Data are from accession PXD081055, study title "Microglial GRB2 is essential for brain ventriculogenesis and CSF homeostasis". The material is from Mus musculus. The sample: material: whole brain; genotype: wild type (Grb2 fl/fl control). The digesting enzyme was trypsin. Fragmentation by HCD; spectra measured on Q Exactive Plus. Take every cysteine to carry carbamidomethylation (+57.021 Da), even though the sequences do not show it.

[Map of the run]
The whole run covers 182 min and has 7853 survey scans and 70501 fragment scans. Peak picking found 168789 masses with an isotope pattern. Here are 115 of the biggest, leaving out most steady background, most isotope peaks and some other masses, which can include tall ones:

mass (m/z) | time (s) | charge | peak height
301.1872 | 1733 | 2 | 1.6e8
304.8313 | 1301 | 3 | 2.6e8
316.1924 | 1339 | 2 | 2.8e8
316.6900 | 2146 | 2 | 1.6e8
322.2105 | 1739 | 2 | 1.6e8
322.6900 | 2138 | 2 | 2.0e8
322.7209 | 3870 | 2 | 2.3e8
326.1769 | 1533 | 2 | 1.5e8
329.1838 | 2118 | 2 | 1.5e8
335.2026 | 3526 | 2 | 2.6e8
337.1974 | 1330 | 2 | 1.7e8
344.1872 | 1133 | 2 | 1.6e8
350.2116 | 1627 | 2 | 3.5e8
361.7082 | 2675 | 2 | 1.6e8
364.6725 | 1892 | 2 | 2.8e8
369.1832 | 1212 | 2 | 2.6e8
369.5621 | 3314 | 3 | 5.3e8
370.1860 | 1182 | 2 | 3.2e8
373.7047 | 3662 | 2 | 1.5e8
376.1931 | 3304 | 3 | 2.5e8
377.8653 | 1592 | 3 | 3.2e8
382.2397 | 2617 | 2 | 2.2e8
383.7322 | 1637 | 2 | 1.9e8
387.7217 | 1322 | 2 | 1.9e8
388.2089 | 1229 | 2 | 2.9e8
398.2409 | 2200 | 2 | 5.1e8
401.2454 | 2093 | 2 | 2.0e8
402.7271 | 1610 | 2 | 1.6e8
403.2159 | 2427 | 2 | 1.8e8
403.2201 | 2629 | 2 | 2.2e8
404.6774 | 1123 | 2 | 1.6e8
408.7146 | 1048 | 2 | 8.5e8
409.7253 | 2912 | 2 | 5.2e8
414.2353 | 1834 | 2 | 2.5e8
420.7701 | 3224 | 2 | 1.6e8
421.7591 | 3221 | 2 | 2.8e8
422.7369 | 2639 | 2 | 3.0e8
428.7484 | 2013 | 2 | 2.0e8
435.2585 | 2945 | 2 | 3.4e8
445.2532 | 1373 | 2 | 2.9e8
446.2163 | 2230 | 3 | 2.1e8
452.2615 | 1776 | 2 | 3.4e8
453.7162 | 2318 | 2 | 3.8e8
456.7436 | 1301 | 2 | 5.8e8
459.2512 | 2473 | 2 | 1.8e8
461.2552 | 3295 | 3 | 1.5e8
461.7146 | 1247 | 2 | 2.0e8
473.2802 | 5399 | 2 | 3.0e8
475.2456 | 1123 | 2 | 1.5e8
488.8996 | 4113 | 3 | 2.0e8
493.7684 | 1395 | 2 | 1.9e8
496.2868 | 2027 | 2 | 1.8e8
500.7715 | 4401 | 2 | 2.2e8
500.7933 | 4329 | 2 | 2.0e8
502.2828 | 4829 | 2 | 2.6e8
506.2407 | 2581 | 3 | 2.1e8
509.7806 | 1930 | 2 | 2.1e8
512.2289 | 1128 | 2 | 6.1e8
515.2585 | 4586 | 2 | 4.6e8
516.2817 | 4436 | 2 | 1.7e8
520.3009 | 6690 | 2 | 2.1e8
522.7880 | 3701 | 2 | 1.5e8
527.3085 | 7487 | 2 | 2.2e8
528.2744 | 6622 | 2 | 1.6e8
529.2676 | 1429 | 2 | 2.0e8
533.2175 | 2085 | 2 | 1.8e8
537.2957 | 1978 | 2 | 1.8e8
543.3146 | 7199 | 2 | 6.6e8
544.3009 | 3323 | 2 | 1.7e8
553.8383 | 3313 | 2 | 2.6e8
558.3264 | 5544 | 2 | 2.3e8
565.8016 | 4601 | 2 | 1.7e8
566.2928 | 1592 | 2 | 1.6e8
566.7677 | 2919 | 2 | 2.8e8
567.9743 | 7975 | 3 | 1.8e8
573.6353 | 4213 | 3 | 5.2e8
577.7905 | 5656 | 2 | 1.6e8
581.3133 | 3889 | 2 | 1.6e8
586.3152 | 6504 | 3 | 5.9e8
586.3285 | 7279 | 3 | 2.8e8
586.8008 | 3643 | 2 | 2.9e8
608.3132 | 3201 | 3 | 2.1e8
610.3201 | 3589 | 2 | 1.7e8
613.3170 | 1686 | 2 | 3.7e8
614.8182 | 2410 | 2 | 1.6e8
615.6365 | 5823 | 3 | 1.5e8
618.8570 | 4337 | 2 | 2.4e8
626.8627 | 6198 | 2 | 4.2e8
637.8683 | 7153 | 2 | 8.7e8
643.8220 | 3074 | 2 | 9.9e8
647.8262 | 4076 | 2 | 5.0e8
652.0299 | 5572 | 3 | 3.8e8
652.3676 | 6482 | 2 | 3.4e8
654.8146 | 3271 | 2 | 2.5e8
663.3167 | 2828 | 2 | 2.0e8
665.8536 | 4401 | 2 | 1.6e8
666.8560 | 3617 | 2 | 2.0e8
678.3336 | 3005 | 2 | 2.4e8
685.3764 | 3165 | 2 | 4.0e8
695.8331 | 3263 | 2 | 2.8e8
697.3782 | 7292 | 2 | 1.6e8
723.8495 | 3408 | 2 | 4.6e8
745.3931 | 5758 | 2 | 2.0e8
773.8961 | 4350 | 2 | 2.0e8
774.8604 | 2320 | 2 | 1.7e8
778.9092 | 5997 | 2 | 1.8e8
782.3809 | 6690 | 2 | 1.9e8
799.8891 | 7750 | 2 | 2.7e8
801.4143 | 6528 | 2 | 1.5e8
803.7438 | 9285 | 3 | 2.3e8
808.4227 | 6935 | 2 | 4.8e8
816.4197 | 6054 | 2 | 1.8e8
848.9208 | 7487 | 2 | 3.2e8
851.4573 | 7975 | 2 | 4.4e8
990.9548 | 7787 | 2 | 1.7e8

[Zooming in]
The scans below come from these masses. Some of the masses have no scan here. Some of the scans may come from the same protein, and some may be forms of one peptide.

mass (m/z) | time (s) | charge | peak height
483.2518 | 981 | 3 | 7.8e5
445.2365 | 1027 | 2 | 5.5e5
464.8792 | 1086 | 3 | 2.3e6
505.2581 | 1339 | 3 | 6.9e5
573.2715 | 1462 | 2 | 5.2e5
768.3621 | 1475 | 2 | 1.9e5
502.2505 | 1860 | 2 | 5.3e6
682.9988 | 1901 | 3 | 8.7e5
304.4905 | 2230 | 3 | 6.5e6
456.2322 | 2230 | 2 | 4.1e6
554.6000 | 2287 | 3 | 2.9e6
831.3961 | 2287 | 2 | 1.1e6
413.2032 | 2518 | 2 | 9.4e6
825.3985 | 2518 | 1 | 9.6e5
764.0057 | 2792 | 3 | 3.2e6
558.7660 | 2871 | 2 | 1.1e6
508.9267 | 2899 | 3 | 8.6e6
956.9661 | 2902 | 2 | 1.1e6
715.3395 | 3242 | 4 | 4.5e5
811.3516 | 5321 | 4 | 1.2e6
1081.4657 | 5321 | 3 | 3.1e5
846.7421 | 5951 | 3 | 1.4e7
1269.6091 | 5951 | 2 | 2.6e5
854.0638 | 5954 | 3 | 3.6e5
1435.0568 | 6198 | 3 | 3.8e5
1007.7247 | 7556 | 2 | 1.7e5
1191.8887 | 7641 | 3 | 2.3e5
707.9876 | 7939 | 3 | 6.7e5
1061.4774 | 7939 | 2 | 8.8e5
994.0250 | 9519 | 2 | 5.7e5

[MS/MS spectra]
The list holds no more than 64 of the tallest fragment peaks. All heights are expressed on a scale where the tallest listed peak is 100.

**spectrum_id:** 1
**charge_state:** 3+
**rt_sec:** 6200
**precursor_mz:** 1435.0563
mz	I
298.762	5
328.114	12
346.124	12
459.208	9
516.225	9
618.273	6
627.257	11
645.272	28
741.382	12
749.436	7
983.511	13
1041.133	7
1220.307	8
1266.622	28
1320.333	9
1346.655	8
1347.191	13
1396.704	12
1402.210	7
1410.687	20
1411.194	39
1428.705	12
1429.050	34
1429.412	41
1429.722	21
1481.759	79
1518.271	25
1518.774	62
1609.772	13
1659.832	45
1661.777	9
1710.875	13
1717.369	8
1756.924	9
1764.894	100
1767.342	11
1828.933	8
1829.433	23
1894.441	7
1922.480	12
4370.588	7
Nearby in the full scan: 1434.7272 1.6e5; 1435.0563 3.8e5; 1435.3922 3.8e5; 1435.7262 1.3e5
Fragment matches: 1481.759 y13 | 741.382 y13 2+ | 1710.875 y15 +TQ | 1518.271 y28 2+ | 1659.832 y31 2+ +PAD | 1764.894 y33 2+ +PL | 1828.933 y34 2+ +K | 346.124 b3 +DTE | 459.208 b4 +L | 516.225 b5 +G | 645.272 b6 +E | 983.511 b9 +KPL | 1266.622 b12 +PAD | 1410.687 b27 2+ | 328.114 b3-H2O | 627.257 b6-H2O | 1428.705 precursor-NH3 3+ | 1411.194 b27 2+ isotope | 1429.050 precursor-NH3 3+ isotope | 1518.774 y28 2+ isotope | 1829.433 y34 2+ isotope
Peptide: DTELGEKPLPADASEQGRPSTAIQVTQPPASVLEQEQVER with an M+2 precursor (probable, 90%)
From: Microtubule-associated protein 1A (Map1a, Q9QYR6)

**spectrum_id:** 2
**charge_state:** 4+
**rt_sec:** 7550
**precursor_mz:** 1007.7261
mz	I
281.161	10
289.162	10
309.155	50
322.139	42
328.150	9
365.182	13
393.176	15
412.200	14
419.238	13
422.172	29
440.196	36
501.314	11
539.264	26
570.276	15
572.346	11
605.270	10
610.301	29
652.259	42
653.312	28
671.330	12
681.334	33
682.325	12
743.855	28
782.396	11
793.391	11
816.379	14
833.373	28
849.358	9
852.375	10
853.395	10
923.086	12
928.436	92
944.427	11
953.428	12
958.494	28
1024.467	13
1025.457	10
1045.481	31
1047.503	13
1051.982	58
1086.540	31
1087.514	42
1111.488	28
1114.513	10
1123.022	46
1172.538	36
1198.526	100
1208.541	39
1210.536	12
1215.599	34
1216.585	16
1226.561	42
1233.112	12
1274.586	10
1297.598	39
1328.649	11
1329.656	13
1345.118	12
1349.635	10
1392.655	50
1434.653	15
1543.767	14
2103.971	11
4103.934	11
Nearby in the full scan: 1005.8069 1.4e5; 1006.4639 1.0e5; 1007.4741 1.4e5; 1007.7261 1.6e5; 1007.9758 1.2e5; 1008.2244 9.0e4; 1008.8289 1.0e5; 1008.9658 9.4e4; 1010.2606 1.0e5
Fragment matches: 422.172 y3 +CDK | 652.259 y5 +TE | 852.375 y7 +SI | 953.428 y8 +T | 1024.467 y9 +A | 1111.488 y10 +S | 1198.526 y11 +S | 1297.598 y12 +V | 1434.653 y13 +H | 1051.982 y19 2+ | 1087.514 y20 2+ +A | 1123.022 y21 2+ +A | 1172.538 y22 2+ +V | 322.139 b3 +TYG | 393.176 b4 +A | 849.358 b8 | 1226.561 b11 +LTY | 1114.513 y21-NH3 2+ | 944.427 b9-H2O | 1045.481 b10-H2O | 1208.541 b11-H2O | 365.182 a4 | 309.155 PPN internal | 328.150 PET internal | 570.276 PETEL internal | 671.330 PETELT internal
Peptide: TYGAPETELTYPPNM[Oxidation]VAAPLAEEEHVSSATSITECDK with an M+3 precursor (favoured, 80%) or TYGAPETELTYPPN[Deamidated]M[Oxidation]VAAPLAEEEHVSSATSITECDK with an M+2 precursor (outside chance, 5%)
Deamidation and a 13C precursor both add about 1 Da.
From: Microtubule-associated protein 1A (Map1a, Q9QYR6)

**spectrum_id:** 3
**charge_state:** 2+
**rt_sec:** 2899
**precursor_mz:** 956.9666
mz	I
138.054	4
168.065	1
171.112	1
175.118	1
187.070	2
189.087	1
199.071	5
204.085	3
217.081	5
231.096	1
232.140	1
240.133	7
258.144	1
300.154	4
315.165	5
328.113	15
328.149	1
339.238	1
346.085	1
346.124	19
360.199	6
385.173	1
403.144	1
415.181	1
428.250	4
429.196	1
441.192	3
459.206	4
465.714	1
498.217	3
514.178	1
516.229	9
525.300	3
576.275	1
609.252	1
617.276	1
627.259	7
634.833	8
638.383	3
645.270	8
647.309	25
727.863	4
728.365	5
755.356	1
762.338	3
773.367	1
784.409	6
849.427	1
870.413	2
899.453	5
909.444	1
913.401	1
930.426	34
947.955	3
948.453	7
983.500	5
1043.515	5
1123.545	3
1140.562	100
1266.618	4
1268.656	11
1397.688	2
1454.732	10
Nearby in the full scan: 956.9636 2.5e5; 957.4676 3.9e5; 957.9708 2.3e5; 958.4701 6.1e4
Fragment matches: 175.118 y1 +R | 232.140 y2 +G | 360.199 y3 +Q | 576.275 y5 +SE | 647.309 y6 +A | 762.338 y7 +D | 930.426 y9 +PA | 465.714 y9 2+ | 1043.515 y10 +L | 1140.562 y11 +P | 1268.656 y12 +K | 634.833 y12 2+ | 1397.688 y13 +E | 1454.732 y14 +G | 727.863 y14 2+ | 784.409 y15 2+ +L | 899.453 y17 2+ +TE | 217.081 b2 +DT | 346.124 b3 +E | 459.206 b4 +L | 516.229 b5 +G | 645.270 b6 +E | 773.367 b7 +K | 870.413 b8 +P | 983.500 b9 +L | 1266.618 b12 +PAD | 913.401 y9-NH3 | 1123.545 y11-NH3 | 199.071 b2-H2O | 328.113 b3-H2O | 441.192 b4-H2O | 498.217 b5-H2O | 627.259 b6-H2O | 755.356 b7-H2O | 189.087 a2 | 617.276 a6 | 947.955 precursor-H2O 2+ | 948.453 precursor-NH3 2+ | 171.112 LG internal | 187.070 GE internal | 231.096 TE internal | 240.133 EK-H2O internal | 258.144 EK internal | 300.154 ELG internal | 315.165 GEK internal | 339.238 KPL internal | 403.144 DASE internal | 428.250 LGEK internal | 429.196 ELGE internal | 728.365 y14 2+ isotope
Peptide: DTELGEKPLPADASEQGR (secure, 99%)
From: Microtubule-associated protein 1A (Map1a, Q9QYR6)

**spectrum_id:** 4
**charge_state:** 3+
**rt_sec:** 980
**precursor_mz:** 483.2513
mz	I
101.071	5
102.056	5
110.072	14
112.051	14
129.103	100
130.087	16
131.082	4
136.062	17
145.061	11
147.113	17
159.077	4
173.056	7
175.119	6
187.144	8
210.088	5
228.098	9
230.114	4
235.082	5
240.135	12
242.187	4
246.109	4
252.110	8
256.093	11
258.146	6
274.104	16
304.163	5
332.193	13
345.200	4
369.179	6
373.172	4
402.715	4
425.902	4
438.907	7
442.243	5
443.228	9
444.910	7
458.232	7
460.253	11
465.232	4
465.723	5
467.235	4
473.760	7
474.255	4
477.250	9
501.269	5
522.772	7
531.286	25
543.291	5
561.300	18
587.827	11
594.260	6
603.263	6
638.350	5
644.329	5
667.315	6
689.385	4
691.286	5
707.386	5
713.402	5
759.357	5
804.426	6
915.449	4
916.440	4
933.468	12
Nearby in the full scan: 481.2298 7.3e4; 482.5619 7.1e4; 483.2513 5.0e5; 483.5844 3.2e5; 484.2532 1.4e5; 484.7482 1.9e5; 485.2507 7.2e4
Fragment matches: 147.113 y1 +K | 332.193 y3 +GQ | 460.253 y4 +Q | 561.300 y5 +T | 345.200 y6 2+ +K | 804.426 y7 +D | 402.715 y7 2+ | 933.468 y8 +E | 467.235 y8 2+ | 531.286 y9 2+ +K | 587.827 y10 2+ +L | 638.350 y11 2+ +T | 425.902 y11 3+ | 444.910 y12 3+ +G | 173.056 b2 +DG | 274.104 b3 +T | 258.146 b5 2+ +LK | 644.329 b6 +E | 759.357 b7 +D | 129.103 y1-H2O | 130.087 y1-NH3 | 442.243 y4-H2O | 443.228 y4-NH3 | 543.291 y5-H2O | 915.449 y8-H2O | 916.440 y8-NH3 | 458.232 y8-H2O 2+ | 522.772 y9-NH3 2+ | 256.093 b3-H2O | 369.179 b4-H2O | 145.061 a2 | 246.109 a3 | 477.250 precursor-H2O 3+ | 131.082 GT-CO internal | 159.077 GT internal | 230.114 TQ internal | 242.187 LK internal | 373.172 KED internal | 501.269 KEDK internal | 101.071 immonium Q | 102.056 immonium E
Peptide: DGTLKEDKTQGQK (secure, 99%)
From: Microtubule-associated protein 1A (Map1a, Q9QYR6)

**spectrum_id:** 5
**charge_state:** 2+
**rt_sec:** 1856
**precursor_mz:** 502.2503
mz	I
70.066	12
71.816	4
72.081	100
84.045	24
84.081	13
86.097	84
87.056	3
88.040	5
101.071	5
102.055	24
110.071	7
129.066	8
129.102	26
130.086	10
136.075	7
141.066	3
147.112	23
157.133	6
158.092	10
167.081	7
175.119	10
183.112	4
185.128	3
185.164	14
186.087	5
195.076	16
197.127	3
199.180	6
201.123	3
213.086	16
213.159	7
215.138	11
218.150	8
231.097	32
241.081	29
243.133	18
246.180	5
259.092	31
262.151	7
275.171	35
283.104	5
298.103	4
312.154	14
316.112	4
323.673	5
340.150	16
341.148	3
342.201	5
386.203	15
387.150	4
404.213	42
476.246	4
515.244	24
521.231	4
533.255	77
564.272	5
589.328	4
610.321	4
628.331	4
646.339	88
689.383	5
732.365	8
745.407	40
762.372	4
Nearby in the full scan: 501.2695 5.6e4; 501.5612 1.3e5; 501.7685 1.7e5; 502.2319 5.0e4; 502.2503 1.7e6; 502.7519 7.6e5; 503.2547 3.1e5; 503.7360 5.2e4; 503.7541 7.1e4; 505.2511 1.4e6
Fragment matches: 147.112 y1 +K | 218.150 y2 +A | 275.171 y3 +G | 404.213 y4 +E | 533.255 y5 +E | 646.339 y6 +L | 323.673 y6 2+ | 745.407 y7 +V | 259.092 b2 +EE | 129.102 y1-H2O | 130.086 y1-NH3 | 201.123 y2-NH3 | 386.203 y4-H2O | 515.244 y5-H2O | 628.331 y6-H2O | 241.081 b2-H2O | 340.150 b3-H2O | 102.055 a1 | 231.097 a2 | 101.071 GA-CO internal | 129.066 GA internal | 185.164 VL-CO internal | 213.159 VL internal | 215.138 LE-CO internal | 243.133 LE internal | 298.103 EEG-H2O internal | 316.112 EEG internal | 342.201 EVL internal | 387.150 EEGA internal | 72.081 immonium V | 84.045 immonium E-H2O | 84.081 immonium K-NH3 | 86.097 immonium L/I
Peptide: EEVLEEGAK (secure, 99%)
From: Microtubule-associated protein 1A (Map1a, Q9QYR6)

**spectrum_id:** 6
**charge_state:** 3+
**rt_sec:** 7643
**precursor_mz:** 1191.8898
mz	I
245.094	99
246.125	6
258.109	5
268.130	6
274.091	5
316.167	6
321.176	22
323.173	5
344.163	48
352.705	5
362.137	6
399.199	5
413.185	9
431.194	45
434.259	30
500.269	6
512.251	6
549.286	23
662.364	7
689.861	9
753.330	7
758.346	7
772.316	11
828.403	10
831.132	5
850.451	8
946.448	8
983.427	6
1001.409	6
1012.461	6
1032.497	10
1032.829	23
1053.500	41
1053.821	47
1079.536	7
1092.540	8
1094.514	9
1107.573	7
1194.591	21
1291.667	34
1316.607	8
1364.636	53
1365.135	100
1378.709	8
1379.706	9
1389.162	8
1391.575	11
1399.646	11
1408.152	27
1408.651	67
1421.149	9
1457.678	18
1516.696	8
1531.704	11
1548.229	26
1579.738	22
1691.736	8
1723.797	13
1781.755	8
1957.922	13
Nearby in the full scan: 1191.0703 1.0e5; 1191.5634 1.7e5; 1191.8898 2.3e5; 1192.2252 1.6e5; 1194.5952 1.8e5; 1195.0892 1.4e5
Fragment matches: 321.176 y3 +SSK | 434.259 y4 +I | 549.286 y5 +D | 662.364 y6 +L | 850.451 y8 +TS | 1107.573 y10 +KE | 1291.667 y12 +PS | 1378.709 y13 +S | 689.861 y13 2+ | 1723.797 y16 +SEE | 1957.922 y18 +SF | 1079.536 y20 2+ +SL | 1364.636 y25 2+ | 1408.152 y26 2+ +S | 1457.678 y27 2+ +V | 1579.738 y29 2+ +PM[Oxidation] | 512.251 b4 | 758.346 b6 +M[Oxidation]V | 323.173 y6-NH3 2+ | 1399.646 y26-NH3 2+ | 344.163 PM[Oxidation]V internal | 431.194 PM[Oxidation]VS internal | 1365.135 y25 2+ isotope | 1379.706 y13 isotope | 1408.651 y26 2+ isotope
Peptide: DLWPM[Oxidation]VSPEDTQSLSFSEESPSKETSLDISSK with an M+1 precursor (probable, 90%) or DLW[Oxidation]PMVSPEDTQSLSFSEESPSKETSLDISSK with an M+1 precursor (outside chance, 10%)
Too few site-determining ions to place the modification firmly.
From: Microtubule-associated protein 1A (Map1a, Q9QYR6)

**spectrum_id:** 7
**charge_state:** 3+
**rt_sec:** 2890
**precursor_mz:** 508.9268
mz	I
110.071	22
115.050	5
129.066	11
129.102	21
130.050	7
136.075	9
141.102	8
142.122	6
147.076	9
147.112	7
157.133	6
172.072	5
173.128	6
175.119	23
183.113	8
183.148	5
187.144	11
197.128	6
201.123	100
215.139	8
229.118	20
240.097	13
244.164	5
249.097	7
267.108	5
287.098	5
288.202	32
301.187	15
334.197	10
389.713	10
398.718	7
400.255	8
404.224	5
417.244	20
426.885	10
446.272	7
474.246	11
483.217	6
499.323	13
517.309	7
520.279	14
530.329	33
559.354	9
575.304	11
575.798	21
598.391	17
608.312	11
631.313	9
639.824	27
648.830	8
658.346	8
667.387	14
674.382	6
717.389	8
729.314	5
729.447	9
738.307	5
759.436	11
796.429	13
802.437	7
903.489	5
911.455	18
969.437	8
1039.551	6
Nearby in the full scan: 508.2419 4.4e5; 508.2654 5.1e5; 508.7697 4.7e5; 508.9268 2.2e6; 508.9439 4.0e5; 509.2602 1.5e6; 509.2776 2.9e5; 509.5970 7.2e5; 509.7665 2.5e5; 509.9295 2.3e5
Fragment matches: 175.119 y1 +R | 288.202 y2 +L | 417.244 y3 +E | 530.329 y4 +L | 667.387 y5 +H | 334.197 y5 2+ | 796.429 y6 +E | 398.718 y6 2+ | 911.455 y7 +D | 1039.551 y8 +K | 520.279 y8 2+ | 648.830 y10 2+ +EQ | 229.118 b2 +DL | 389.713 y6-H2O 2+ | 575.304 y9-H2O 2+ | 575.798 y9-NH3 2+ | 639.824 y10-H2O 2+ | 201.123 a2 | 249.097 EH-H2O internal | 267.108 EH internal | 110.071 immonium H
Peptide: DLEQKDEHLELR (secure, 99%)
From: Microtubule-associated protein 1A (Map1a, Q9QYR6)

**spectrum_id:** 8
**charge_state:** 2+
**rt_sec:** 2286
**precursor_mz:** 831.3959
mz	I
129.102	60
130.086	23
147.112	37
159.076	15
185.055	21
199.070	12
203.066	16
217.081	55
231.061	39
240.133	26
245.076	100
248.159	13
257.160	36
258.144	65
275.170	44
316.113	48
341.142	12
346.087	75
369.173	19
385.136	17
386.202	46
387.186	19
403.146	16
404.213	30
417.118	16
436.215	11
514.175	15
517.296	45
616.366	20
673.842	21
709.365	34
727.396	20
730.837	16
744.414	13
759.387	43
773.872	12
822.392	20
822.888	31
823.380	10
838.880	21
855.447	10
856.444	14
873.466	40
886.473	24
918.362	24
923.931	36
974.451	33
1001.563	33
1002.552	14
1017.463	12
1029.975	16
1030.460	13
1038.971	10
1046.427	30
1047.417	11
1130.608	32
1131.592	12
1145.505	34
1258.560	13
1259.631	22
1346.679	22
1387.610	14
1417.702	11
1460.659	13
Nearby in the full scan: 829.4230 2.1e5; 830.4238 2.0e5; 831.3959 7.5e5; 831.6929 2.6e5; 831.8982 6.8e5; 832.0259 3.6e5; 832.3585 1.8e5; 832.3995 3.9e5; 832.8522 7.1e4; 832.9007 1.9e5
Fragment matches: 147.112 y1 +K | 275.170 y2 +Q | 404.213 y3 +E | 517.296 y4 +L | 616.366 y5 +V | 744.414 y6 +Q | 873.466 y7 +E | 1001.563 y8 +K | 1130.608 y9 +E | 1259.631 y10 +E | 1346.679 y11 +S | 673.842 y11 2+ | 1417.702 y12 +A | 709.365 y12 2+ | 773.872 y13 2+ +E | 245.076 b2 +DE | 316.113 b3 +A | 403.146 b4 +S | 918.362 b8 | 1046.427 b9 +Q | 1145.505 b10 +V | 1258.560 b11 +L | 1387.610 b12 +E | 129.102 y1-H2O | 130.086 y1-NH3 | 257.160 y2-H2O | 258.144 y2-NH3 | 386.202 y3-H2O | 387.186 y3-NH3 | 727.396 y6-NH3 | 855.447 y7-H2O | 856.444 y7-NH3 | 385.136 b4-H2O | 514.175 b5-H2O | 217.081 a2 | 822.392 precursor-H2O 2+ | 822.888 precursor-NH3 2+ | 159.076 AS internal
Peptide: DEASEEKEQVLEQK (secure, 99%)
From: Microtubule-associated protein 1A (Map1a, Q9QYR6)

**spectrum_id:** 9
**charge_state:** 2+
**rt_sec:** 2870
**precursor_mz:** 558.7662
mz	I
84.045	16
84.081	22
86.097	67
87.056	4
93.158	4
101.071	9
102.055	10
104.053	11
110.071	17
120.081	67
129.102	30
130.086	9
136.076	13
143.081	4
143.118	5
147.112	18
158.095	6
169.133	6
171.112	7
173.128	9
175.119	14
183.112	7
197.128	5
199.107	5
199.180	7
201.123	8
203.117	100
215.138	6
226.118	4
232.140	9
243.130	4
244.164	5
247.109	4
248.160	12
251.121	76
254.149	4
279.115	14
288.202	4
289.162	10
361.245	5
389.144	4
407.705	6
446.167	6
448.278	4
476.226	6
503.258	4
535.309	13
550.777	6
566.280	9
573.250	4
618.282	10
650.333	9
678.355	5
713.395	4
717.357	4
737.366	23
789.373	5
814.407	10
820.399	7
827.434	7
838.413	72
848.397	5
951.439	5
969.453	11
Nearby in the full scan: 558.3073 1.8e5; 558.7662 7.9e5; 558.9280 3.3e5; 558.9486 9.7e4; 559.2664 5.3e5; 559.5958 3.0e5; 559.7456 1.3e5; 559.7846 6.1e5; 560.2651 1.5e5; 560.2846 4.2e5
Fragment matches: 147.112 y1 +K | 248.160 y2 +T | 361.245 y3 +L | 448.278 y4 +S | 535.309 y5 +S | 650.333 y6 +D | 737.366 y7 +S | 838.413 y8 +T | 969.453 y9 +M | 279.115 b2 +FM | 129.102 y1-H2O | 130.086 y1-NH3 | 820.399 y8-H2O | 951.439 y9-H2O | 476.226 y9-H2O 2+ | 251.121 a2 | 173.128 SL-CO internal | 183.112 SL-H2O internal | 197.128 LT-H2O internal | 201.123 SL internal | 215.138 LT internal | 84.081 immonium K-NH3 | 86.097 immonium L/I | 104.053 immonium M | 120.081 immonium F
Peptide: FMTSDSSLTK (secure, 99%)
From: Microtubule-associated protein 1A (Map1a, Q9QYR6)

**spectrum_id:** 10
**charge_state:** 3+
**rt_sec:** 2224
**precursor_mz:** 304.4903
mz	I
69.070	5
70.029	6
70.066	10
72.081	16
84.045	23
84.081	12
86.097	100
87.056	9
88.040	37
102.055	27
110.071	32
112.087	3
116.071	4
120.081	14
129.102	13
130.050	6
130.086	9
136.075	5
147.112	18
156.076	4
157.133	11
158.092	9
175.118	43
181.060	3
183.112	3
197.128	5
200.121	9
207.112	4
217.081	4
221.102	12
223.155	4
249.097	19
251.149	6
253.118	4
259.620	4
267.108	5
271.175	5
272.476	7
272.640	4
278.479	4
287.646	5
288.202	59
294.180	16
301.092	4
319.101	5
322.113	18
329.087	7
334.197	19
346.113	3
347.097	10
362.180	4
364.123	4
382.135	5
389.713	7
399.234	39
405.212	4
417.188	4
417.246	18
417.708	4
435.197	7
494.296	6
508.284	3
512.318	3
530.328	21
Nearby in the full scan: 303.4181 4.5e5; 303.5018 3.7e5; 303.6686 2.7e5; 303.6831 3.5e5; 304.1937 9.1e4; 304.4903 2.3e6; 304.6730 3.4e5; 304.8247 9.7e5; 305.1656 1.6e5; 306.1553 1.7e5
Against scan 7, the neutral mass is about 613.31 Da lighter. Shared peaks include scan 7's y1, y2, y3, y4 and y5 2+.
Fragment matches: 175.118 y1 +R | 288.202 y2 +L | 417.246 y3 +E | 530.328 y4 +L | 334.197 y5 2+ +H | 382.135 b3 +DEH | 158.092 y1-NH3 | 271.175 y2-NH3 | 399.234 y3-H2O | 200.121 y3-H2O 2+ | 512.318 y4-H2O | 389.713 y6-H2O 2+ | 364.123 b3-H2O | 88.040 a1 | 217.081 a2 | 223.155 HL-CO internal | 249.097 EH-H2O internal | 251.149 HL internal | 267.108 EH internal | 84.045 immonium E-H2O | 86.097 immonium L/I | 102.055 immonium E | 110.071 immonium H | 112.087 immonium R-NH3
Peptide: DEHLELR (secure, 99%)
From: Microtubule-associated protein 1A (Map1a, Q9QYR6)

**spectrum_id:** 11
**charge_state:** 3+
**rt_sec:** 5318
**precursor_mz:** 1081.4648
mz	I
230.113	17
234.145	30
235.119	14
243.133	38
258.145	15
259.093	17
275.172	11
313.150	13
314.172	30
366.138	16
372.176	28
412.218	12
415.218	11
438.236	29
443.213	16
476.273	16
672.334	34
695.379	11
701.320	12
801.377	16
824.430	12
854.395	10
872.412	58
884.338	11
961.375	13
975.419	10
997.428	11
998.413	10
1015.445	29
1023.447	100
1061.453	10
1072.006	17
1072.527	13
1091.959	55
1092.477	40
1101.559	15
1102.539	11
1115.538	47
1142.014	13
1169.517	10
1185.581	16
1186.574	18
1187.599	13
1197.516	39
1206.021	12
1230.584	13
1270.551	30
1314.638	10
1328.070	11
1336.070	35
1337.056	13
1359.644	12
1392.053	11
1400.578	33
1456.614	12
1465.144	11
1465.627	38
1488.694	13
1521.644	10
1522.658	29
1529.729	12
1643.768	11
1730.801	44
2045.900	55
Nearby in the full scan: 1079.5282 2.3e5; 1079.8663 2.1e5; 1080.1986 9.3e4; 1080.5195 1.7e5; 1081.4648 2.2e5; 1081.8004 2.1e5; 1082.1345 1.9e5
Fragment matches: 275.172 y2 +QK | 438.236 y3 +Y | 672.334 y5 +SF | 801.377 y6 +E | 872.412 y7 +A | 1101.559 y9 +TK | 1230.584 y10 +E | 1359.644 y11 +E | 1488.694 y12 +E | 2045.900 y17 | 1023.447 y17 2+ | 1091.959 y18 2+ +H | 1206.021 y20 2+ +EV | 1270.551 y21 2+ +E | 1336.070 y22 2+ +M | 1400.578 y23 2+ +E | 1521.644 y25 2+ +LE | 314.172 b3 +AEL | 443.213 b4 +E | 961.375 b8 | 1197.516 b10 +VH | 258.145 y2-NH3 | 854.395 y7-H2O | 1392.053 y23-NH3 2+ | 1456.614 y24-NH3 2+ | 415.218 a4 | 1169.517 a10 | 235.119 HP internal | 243.133 EL internal | 259.093 EE internal | 372.176 ELE internal
Peptide: AELEEMEEVHPSDEEEEETKAESFYQK (secure, 99%)
From: Microtubule-associated protein 1A (Map1a, Q9QYR6)

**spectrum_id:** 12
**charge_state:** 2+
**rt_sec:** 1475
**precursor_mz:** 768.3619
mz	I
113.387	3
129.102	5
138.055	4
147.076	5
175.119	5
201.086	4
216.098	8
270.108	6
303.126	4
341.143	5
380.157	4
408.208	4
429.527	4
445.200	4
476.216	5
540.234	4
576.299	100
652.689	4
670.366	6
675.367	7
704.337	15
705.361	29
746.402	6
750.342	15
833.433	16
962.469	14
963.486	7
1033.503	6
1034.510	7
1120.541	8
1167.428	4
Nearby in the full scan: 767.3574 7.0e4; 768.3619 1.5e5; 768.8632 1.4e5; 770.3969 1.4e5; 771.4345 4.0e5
Fragment matches: 408.208 y4 | 576.299 y6 +PA | 675.367 y7 +V | 746.402 y8 +A | 833.433 y9 +S | 962.469 y10 +E | 1033.503 y11 +A | 1120.541 y12 +S | 201.086 b2 +EA | 129.102 y1-H2O | 270.108 b3-H2O | 216.098 SQ internal | 1034.510 y11 isotope
Peptide: EASQSAESAVPASSSK (secure, 99%)
From: Microtubule-associated protein 1A (Map1a, Q9QYR6)

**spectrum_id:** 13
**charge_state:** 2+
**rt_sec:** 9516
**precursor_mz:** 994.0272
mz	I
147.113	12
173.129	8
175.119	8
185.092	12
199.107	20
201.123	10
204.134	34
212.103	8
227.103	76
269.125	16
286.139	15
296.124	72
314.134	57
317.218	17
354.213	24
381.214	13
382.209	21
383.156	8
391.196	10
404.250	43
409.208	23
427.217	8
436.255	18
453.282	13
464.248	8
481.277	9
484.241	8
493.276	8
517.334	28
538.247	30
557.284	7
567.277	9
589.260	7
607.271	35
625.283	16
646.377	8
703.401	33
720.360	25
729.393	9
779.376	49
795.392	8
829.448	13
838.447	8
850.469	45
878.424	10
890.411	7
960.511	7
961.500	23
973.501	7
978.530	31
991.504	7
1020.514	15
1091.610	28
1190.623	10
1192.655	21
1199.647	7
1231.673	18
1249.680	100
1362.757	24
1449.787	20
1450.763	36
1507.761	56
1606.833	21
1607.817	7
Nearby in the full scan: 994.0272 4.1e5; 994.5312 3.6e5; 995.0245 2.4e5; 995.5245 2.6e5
Fragment matches: 147.113 y1 +K | 204.134 y2 +G | 317.218 y3 +L | 404.250 y4 +S | 517.334 y5 +L | 646.377 y6 +E | 703.401 y7 +G | 850.469 y8 +F | 978.530 y9 +Q | 1091.610 y10 +L | 1192.655 y11 +T | 1249.680 y12 +G | 1362.757 y13 +L | 1449.787 y14 +S | 838.447 y16 2+ +PE | 409.208 b4 | 538.247 b5 +E | 625.283 b6 +S | 795.392 b8 +LG | 960.511 y9-H2O | 961.500 y9-NH3 | 1231.673 y12-H2O | 829.448 y16-H2O 2+ | 391.196 b4-H2O | 607.271 b6-H2O | 720.360 b7-H2O | 878.424 b9-H2O | 991.504 b10-H2O | 381.214 a4 | 173.129 LS-CO internal | 185.092 SP internal | 199.107 PE-CO internal | 201.123 LS internal | 227.103 PE internal | 296.124 SPE-H2O internal | 314.134 SPE internal | 427.217 LSPE internal | 484.241 PESLG internal
Peptide: [Gln->pyro-Glu]-QLSPESLGTLQFGELSLGK (secure, 99%)
From: Microtubule-associated protein 1A (Map1a, Q9QYR6)

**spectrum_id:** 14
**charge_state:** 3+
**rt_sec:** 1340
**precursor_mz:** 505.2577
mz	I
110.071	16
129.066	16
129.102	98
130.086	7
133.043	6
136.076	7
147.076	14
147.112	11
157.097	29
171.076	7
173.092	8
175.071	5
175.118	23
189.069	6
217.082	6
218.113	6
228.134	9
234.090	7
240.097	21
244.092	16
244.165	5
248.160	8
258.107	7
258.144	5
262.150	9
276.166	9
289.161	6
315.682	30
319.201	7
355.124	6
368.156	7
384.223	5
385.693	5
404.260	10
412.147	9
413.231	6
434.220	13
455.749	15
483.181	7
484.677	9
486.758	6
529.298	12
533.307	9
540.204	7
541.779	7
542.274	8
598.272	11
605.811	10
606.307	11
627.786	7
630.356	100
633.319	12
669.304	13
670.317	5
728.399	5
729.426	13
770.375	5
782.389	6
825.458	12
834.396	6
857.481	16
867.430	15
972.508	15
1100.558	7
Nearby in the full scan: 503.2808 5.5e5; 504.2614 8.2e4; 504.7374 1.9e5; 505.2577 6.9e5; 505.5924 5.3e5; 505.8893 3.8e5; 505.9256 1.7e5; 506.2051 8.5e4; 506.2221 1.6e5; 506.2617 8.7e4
Fragment matches: 175.118 y1 +R | 276.166 y2 +T | 404.260 y3 +K | 533.307 y4 +E | 630.356 y5 +P | 315.682 y5 2+ | 729.426 y6 +V | 857.481 y8 +GA | 972.508 y9 +D | 486.758 y9 2+ | 1100.558 y10 +Q | 157.097 b2 +GV | 541.779 y10-H2O 2+ | 542.274 y10-NH3 2+ | 605.811 y11-H2O 2+ | 606.307 y11-NH3 2+ | 129.102 a2 | 258.144 a3 | 129.066 GA internal | 228.134 GAV internal | 240.097 EQ-H2O internal | 244.092 QD internal | 258.107 EQ internal
Peptide: GVEQQDGAVPEKTR (secure, 99%)
From: Microtubule-associated protein 1A (Map1a, Q9QYR6)

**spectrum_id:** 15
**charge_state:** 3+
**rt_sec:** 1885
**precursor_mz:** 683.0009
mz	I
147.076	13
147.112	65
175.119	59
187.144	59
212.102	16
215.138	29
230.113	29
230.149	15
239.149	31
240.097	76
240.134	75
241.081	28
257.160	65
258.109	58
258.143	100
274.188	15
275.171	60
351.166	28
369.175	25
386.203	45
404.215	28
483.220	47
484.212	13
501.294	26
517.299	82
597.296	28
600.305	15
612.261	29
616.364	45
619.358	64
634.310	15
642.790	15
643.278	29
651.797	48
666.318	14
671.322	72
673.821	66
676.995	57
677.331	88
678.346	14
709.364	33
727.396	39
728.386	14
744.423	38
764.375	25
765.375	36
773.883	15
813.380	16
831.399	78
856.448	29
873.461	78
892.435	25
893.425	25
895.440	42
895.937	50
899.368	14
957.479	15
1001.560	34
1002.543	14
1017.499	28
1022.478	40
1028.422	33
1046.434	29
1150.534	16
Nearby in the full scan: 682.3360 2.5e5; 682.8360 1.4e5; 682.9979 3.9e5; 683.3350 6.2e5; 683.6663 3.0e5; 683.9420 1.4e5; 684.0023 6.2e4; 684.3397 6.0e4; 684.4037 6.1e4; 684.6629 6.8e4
Against scan 8, the neutral mass is about 385.20 Da heavier. Recurring here: scan 8's y3, y4, y5, y6, y7, y8, y12 2+ and y13 2+.
Fragment matches: 147.112 y1 +K | 275.171 y2 +Q | 404.215 y3 +E | 517.299 y4 +L | 616.364 y5 +V | 744.423 y6 +Q | 873.461 y7 +E | 1001.560 y8 +K | 501.294 y8 2+ | 709.364 y12 2+ | 773.883 y13 2+ +E | 831.399 y14 2+ +D | 895.440 y15 2+ +K | 597.296 y15 3+ | 258.109 b2 +EQ | 386.203 b3 +K | 1046.434 b9 | 257.160 y2-H2O | 258.143 y2-NH3 | 727.396 y6-NH3 | 856.448 y7-NH3 | 765.375 y13-NH3 2+ | 240.097 b2-H2O | 241.081 b2-NH3 | 369.175 b3-NH3 | 483.220 b4-H2O | 484.212 b4-NH3 | 612.261 b5-H2O | 899.368 b8-H2O | 1028.422 b9-H2O | 643.278 b11-H2O 2+ | 813.380 b14-H2O 2+ | 230.113 a2 | 676.995 precursor-H2O 3+ | 677.331 precursor-NH3 3+ | 895.937 y15 2+ isotope
Peptide: EQKDEASEEKEQVLEQK (secure, 99%)
From: Microtubule-associated protein 1A (Map1a, Q9QYR6)

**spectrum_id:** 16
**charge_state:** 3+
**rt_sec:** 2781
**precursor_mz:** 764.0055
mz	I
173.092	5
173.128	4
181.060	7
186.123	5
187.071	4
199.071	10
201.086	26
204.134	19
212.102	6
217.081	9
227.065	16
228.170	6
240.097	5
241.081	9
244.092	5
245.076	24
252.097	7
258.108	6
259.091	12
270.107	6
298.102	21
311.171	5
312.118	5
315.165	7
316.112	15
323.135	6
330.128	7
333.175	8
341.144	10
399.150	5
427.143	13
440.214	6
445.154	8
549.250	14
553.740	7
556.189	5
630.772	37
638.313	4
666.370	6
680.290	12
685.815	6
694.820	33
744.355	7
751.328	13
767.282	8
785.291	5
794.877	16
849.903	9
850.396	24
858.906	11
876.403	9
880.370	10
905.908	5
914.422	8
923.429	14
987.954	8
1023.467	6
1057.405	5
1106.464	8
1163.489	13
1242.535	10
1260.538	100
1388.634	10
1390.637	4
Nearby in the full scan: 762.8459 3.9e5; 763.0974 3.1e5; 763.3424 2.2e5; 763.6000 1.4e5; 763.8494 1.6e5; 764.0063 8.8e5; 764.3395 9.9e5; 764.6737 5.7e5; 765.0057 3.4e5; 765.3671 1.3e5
Fragment matches: 204.134 y2 +GK | 333.175 y3 +E | 549.250 y5 +SE | 680.290 y6 +M | 751.328 y7 +A | 880.370 y8 +E | 1106.464 y10 +PE | 553.740 y10 2+ | 1163.489 y11 +G | 1260.538 y12 +P | 630.772 y12 2+ | 1388.634 y13 +K | 694.820 y13 2+ | 744.355 y14 2+ +V | 794.877 y15 2+ +T | 858.906 y16 2+ +Q | 923.429 y17 2+ +E | 987.954 y18 2+ +E | 1023.467 y19 2+ +A | 245.076 b2 +ED | 316.112 b3 +A | 445.154 b4 +E | 186.123 y2-H2O | 315.165 y3-H2O | 1242.535 y12-H2O | 685.815 y13-H2O 2+ | 849.903 y16-H2O 2+ | 850.396 y16-NH3 2+ | 914.422 y17-H2O 2+ | 227.065 b2-H2O | 298.102 b3-H2O | 427.143 b4-H2O | 556.189 b5-H2O | 785.291 b7-H2O | 217.081 a2 | 173.092 AE-CO internal | 187.071 DA internal | 201.086 AE internal | 228.170 VK internal | 240.097 EQ-H2O internal | 241.081 EE-H2O internal | 258.108 EQ internal | 259.091 EE internal | 312.118 AEE-H2O internal | 330.128 AEE internal
Peptide: EDAEEQTVKPGPEEAMSEEGK (secure, 99%)
From: Microtubule-associated protein 1A (Map1a, Q9QYR6)

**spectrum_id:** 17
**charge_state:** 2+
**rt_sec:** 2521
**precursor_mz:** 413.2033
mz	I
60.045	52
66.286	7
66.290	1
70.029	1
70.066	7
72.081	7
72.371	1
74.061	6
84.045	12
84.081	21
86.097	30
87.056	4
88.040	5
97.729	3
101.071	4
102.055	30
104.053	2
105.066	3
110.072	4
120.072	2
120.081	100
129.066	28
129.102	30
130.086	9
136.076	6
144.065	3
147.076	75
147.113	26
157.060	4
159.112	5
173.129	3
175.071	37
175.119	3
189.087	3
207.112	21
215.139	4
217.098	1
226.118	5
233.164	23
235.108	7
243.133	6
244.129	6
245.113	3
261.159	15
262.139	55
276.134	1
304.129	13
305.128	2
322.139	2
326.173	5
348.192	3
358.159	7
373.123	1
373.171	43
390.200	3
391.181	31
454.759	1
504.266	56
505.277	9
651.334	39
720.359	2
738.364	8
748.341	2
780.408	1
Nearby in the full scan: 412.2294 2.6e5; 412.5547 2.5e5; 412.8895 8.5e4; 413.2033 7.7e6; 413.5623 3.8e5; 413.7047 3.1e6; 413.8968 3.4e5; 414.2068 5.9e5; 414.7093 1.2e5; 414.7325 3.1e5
Fragment matches: 147.113 y1 +K | 262.139 y2 +D | 391.181 y3 +E | 504.266 y4 +L | 651.334 y5 +F | 326.173 y5 2+ | 738.364 y6 +S | 175.071 b2 +SS | 322.139 b3 +F | 129.102 y1-H2O | 130.086 y1-NH3 | 244.129 y2-H2O | 245.113 y2-NH3 | 373.171 y3-H2O | 720.359 y6-H2O | 157.060 b2-H2O | 304.129 b3-H2O | 60.045 a1 | 147.076 a2 | 207.112 SF-CO internal | 215.139 LE-CO internal | 217.098 SF-H2O internal | 233.164 FL-CO internal | 235.108 SF internal | 243.133 LE internal | 261.159 FL internal | 348.192 SFL internal | 358.159 LED internal | 390.200 FLE internal | 84.045 immonium E-H2O | 84.081 immonium K-NH3 | 86.097 immonium L/I | 88.040 immonium D | 102.055 immonium E | 120.081 immonium F
Peptide: SSFLEDK (secure, 99%)
From: Microtubule-associated protein 1A (Map1a, Q9QYR6)

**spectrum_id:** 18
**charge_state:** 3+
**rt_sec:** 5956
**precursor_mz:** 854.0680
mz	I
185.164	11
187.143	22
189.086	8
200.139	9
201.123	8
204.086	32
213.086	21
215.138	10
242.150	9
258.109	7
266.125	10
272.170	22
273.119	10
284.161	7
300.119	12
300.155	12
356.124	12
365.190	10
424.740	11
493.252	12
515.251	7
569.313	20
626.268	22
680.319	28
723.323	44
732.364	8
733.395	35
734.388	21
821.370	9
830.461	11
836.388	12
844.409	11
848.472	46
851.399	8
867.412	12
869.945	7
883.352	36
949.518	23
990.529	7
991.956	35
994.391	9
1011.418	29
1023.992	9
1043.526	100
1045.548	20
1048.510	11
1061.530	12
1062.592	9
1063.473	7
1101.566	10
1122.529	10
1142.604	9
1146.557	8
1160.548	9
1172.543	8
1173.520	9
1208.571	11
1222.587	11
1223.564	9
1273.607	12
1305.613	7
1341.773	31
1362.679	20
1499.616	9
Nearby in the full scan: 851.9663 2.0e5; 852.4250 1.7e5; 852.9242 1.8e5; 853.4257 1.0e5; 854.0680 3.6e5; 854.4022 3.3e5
Fragment matches: 272.170 y2 +PR | 848.472 y7 | 424.740 y7 2+ | 949.518 y8 +T | 1062.592 y9 +I | 991.956 y17 2+ | 1048.510 y18 2+ +L | 1172.543 y20 2+ +TF | 493.252 y4-NH3 | 734.388 y6-NH3 | 830.461 y7-H2O | 300.119 b3-H2O | 189.086 a2
Peptide: ESTFLDEGPNEQEITPLQHTPR, carrying a sodium ion in place of a proton (+21.982 Da) at an undetermined site (uncertain, 40%) or none of these (uncertain, 60%)
From: Microtubule-associated protein 1A (Map1a, Q9QYR6), if the peptide is right

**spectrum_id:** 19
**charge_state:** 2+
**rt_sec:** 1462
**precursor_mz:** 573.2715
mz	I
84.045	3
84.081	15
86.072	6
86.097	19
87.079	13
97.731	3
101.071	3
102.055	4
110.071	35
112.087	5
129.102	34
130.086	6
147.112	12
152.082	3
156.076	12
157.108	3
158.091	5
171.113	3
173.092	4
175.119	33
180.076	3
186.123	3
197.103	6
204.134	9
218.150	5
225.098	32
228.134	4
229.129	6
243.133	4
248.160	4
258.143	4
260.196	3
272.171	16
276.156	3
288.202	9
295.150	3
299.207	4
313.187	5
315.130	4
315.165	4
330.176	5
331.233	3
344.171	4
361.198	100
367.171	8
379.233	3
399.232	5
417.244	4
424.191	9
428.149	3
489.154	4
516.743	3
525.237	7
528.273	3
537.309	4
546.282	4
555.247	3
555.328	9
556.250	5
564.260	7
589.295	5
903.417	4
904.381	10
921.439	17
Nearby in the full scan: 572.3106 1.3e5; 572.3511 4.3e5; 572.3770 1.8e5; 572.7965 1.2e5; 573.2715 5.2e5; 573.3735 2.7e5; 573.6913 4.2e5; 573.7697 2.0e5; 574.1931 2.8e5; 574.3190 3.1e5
Fragment matches: 156.076 y1 +H | 367.171 y4 +PGG | 424.191 y5 +G | 525.237 y6 +T | 921.439 y10 | 225.098 b2 +HS | 197.103 a2 | 564.260 precursor-H2O 2+ | 84.045 immonium E-H2O | 86.097 immonium L/I | 102.055 immonium E | 110.071 immonium H
Peptide: HSPGEITGPGGH (favoured, 70%) or none of these (outside chance, 30%)
From: Microtubule-associated protein 1A (Map1a, Q9QYR6), if the peptide is right

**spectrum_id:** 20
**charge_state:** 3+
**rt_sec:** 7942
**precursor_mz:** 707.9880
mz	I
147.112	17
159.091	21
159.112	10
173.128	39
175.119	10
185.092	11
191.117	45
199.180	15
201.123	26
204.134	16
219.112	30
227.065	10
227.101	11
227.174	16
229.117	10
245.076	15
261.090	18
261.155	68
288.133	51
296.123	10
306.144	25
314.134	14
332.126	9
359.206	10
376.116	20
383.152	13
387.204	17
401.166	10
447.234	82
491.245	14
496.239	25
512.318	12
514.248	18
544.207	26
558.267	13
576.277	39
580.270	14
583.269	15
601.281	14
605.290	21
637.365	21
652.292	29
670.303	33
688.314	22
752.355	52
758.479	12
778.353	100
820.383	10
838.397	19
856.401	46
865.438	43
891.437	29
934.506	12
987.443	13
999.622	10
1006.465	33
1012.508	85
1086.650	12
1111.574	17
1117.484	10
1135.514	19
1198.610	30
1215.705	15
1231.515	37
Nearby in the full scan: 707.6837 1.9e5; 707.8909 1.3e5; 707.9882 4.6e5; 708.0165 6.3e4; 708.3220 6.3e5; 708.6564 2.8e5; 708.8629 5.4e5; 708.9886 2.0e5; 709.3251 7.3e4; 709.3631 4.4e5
Fragment matches: 147.112 y1 +K | 204.134 y2 +G | 261.155 y3 +G | 447.234 y4 +W | 576.277 y5 +E | 778.353 y7 +AM | 891.437 y8 +L | 1006.465 y9 +D | 1135.514 y10 +E | 185.092 b2 +SP | 314.134 b3 +E | 401.166 b4 +S | 514.248 b5 +L | 601.281 b6 +S | 688.314 b7 +S | 856.401 b9 +PA | 987.443 b10 +M | 1231.515 b12 +ED | 558.267 y5-H2O | 296.123 b3-H2O | 383.152 b4-H2O | 496.239 b5-H2O | 583.269 b6-H2O | 670.303 b7-H2O | 838.397 b9-H2O | 173.128 SL-CO internal | 201.123 SL internal | 227.065 ED-H2O internal | 227.101 PE internal | 229.117 DL internal | 245.076 ED internal | 261.090 ME internal | 332.126 AME internal | 376.116 MED internal | 544.207 PAMED internal | 159.091 immonium W
Peptide: SPESLSSPAMEDLAMEWGGK (secure, 98%)
From: Microtubule-associated protein 1A (Map1a, Q9QYR6)
Probable second peptide in the scan: AFSVFLFNTENK, 2+, precursor 708.86. Ions: 219.112 b2 | 306.144 b3 | 491.245 y4 | 605.290 y5 | 752.355 y6 | 865.438 y7 | 1012.508 y8 | 1111.574 y9 | 1198.610 y10

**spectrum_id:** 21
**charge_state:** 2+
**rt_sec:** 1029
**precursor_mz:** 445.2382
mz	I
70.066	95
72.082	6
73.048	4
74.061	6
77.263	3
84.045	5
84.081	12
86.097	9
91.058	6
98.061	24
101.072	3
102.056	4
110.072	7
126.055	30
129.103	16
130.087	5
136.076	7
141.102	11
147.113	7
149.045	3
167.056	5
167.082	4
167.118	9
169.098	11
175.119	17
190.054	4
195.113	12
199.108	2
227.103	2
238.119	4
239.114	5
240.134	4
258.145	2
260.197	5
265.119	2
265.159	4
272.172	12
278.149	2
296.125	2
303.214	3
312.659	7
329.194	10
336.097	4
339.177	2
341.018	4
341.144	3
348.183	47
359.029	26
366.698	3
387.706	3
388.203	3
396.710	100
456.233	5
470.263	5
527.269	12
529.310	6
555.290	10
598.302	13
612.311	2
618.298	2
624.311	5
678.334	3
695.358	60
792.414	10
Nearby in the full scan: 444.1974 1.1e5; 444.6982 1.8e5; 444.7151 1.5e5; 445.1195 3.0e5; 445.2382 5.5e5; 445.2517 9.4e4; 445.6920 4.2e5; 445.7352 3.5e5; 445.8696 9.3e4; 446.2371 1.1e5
Fragment matches: 175.119 y1 +R | 456.233 y4 +SGH | 527.269 y5 +A | 598.302 y6 +A | 695.358 y7 +P | 348.183 y7 2+ | 792.414 y8 +P | 396.710 y8 2+ | 195.113 b2 +PP | 678.334 y7-NH3 | 339.177 y7-H2O 2+ | 387.706 y8-H2O 2+ | 167.118 a2 | 141.102 PA-CO internal | 169.098 PA internal | 240.134 PAA internal | 70.066 immonium P | 110.072 immonium H
Peptide: PPPAASGHR (probable, 90%)
From: Microtubule-associated protein 1A (Map1a, Q9QYR6)

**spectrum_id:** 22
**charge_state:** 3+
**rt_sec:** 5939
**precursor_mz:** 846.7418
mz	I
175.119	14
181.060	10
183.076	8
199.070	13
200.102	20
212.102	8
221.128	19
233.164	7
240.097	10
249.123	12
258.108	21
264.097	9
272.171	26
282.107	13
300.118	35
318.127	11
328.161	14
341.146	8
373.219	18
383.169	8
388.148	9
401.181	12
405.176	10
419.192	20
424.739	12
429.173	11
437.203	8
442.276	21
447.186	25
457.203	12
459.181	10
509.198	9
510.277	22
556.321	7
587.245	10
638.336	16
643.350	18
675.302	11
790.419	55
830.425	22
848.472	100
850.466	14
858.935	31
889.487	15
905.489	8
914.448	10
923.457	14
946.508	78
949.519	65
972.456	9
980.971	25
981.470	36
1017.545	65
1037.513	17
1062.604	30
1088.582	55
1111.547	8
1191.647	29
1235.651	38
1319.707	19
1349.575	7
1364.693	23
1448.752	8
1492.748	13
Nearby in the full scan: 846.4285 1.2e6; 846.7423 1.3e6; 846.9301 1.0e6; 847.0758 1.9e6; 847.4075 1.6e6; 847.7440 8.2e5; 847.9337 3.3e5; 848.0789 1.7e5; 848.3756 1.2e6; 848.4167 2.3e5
Fragment matches: 175.119 y1 +R | 272.171 y2 +P | 373.219 y3 +T | 510.277 y4 +H | 638.336 y5 +Q | 848.472 y7 +PL | 424.739 y7 2+ | 949.519 y8 +T | 1062.604 y9 +I | 1191.647 y10 +E | 1319.707 y11 +Q | 1448.752 y12 +E | 830.425 y14 2+ +PN | 858.935 y15 2+ +G | 923.457 y16 2+ +E | 980.971 y17 2+ +D | 1037.513 y18 2+ +L | 318.127 b3 +EST | 914.448 y16-H2O 2+ | 972.456 y17-NH3 2+ | 199.070 b2-H2O | 300.118 b3-H2O | 447.186 b4-H2O | 675.302 b6-H2O | 212.102 PN internal | 221.128 TF-CO internal | 240.097 EQ-H2O internal | 249.123 TF internal | 258.108 EQ internal | 341.146 PNE internal | 981.470 y17 2+ isotope
Peptide: ESTFLDEGPNEQEITPLQHTPR (secure, 99%)
From: Microtubule-associated protein 1A (Map1a, Q9QYR6)
Probable second peptide in the scan: AQQEFAAGVFSNPAVR, 2+, precursor 846.43. Ions: 200.102 b2 | 328.161 b3 | 442.276 y4 | 457.203 b4 | 556.321 y5 | 643.350 y6 | 790.419 y7 | 889.487 y8 | 946.508 y9 | 1017.545 y10 | 1088.582 y11 | 1235.651 y12 | 1364.693 y13 | 1492.748 y14

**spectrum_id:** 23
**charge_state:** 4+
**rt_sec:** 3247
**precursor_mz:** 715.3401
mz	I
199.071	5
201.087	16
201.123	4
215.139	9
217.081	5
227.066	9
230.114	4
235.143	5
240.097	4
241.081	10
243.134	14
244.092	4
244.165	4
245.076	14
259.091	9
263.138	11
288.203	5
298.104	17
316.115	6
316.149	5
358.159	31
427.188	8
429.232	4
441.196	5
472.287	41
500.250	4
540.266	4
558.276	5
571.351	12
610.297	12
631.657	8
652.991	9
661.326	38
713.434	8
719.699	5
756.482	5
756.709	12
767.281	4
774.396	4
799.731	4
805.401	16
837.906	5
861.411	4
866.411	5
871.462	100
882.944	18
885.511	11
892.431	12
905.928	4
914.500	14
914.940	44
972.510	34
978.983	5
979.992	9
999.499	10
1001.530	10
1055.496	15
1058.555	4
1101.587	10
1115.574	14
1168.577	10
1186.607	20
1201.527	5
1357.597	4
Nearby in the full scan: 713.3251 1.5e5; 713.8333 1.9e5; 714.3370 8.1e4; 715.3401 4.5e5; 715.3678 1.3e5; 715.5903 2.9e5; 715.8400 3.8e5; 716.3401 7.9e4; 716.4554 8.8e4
Compared with scan 16, the neutral mass is about 568.34 Da heavier. Recurring here: that scan's b2 and b3. Shifted by that mass, divided by the ion's charge: that scan's y10 2+ to 837.906 (y15 2+ here), y12 2+ to 914.940 (y17 2+ here), y13 2+ to 978.983 (y18 2+ here).
Fragment matches: 472.287 y4 | 571.351 y5 +V | 756.482 y7 +GK | 885.511 y8 +E | 1101.587 y10 +SE | 837.906 y15 2+ | 866.411 y16 2+ +G | 914.940 y17 2+ +P | 610.297 y17 3+ | 978.983 y18 2+ +K | 652.991 y18 3+ | 719.699 y20 3+ +TV | 805.401 y22 3+ +EQ | 245.076 b2 +ED | 316.115 b3 +A | 882.944 y17-CH4SO 2+ | 905.928 y17-H2O 2+ | 227.066 b2-H2O | 298.104 b3-H2O | 217.081 a2
Peptide: EDAEEQTVKPGPEEAM[Oxidation]SEEGKVPLSR (secure, 99%)
From: Microtubule-associated protein 1A (Map1a, Q9QYR6)

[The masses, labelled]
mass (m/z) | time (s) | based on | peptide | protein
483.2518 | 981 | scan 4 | DGTLKEDKTQGQK | Map1a
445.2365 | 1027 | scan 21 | PPPAASGHR | Map1a
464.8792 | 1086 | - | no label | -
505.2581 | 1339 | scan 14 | GVEQQDGAVPEKTR | Map1a
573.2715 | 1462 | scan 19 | HSPGEITGPGGH (uncertain) | Map1a, if the peptide is right
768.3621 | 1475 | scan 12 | EASQSAESAVPASSSK | Map1a
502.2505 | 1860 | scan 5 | EEVLEEGAK | Map1a
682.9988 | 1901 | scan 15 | EQKDEASEEKEQVLEQK | Map1a
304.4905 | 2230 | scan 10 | DEHLELR | Map1a
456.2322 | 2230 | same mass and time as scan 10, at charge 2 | DEHLELR | Map1a
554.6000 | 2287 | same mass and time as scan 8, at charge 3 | DEASEEKEQVLEQK | Map1a
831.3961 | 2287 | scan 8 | DEASEEKEQVLEQK | Map1a
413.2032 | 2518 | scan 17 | SSFLEDK | Map1a
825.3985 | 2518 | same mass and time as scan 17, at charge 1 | SSFLEDK | Map1a
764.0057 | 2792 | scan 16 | EDAEEQTVKPGPEEAMSEEGK | Map1a
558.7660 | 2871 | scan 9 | FMTSDSSLTK | Map1a
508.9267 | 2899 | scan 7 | DLEQKDEHLELR | Map1a
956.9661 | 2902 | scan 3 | DTELGEKPLPADASEQGR | Map1a
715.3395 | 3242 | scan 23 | EDAEEQTVKPGPEEAM[Oxidation]SEEGKVPLSR | Map1a
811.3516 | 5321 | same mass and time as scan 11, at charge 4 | AELEEMEEVHPSDEEEEETKAESFYQK | Map1a
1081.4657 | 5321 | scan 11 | AELEEMEEVHPSDEEEEETKAESFYQK | Map1a
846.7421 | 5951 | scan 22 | ESTFLDEGPNEQEITPLQHTPR | Map1a
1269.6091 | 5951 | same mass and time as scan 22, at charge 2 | ESTFLDEGPNEQEITPLQHTPR | Map1a
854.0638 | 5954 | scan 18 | ESTFLDEGPNEQEITPLQHTPR + a sodium ion in place of a proton (+21.982 Da) (site open) (only a guess) | Map1a, if the peptide is right
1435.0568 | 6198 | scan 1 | DTELGEKPLPADASEQGRPSTAIQVTQPPASVLEQEQVER with an M+2 precursor | Map1a
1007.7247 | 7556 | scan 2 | TYGAPETELTYPPNM[Oxidation]VAAPLAEEEHVSSATSITECDK with an M+3 precursor (uncertain) | Map1a
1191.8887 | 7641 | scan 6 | DLWPM[Oxidation]VSPEDTQSLSFSEESPSKETSLDISSK with an M+1 precursor (site uncertain) | Map1a
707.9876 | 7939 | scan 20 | SPESLSSPAMEDLAMEWGGK | Map1a
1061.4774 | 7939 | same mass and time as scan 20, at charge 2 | SPESLSSPAMEDLAMEWGGK | Map1a
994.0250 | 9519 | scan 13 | [Gln->pyro-Glu]-QLSPESLGTLQFGELSLGK | Map1a

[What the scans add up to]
- Scans 1, 2, 3, 4, 5, 6, 7, 8, 9, 10, 11, 12, 13, 14, 15, 16, 17, 20, 21, 22 and 23: 21 peptides of Microtubule-associated protein 1A (Map1a, Q9QYR6). These scans cover residues 338-346, 513-521, 551-590, 656-682, 784-836, 1036-1061, 1171-1221, 1300-1329, 1458-1469, 1510-1526, 1548-1567, 1586-1599 and 1698-1719 of its 2776 residues. Scans 18 and 19 may belong here too.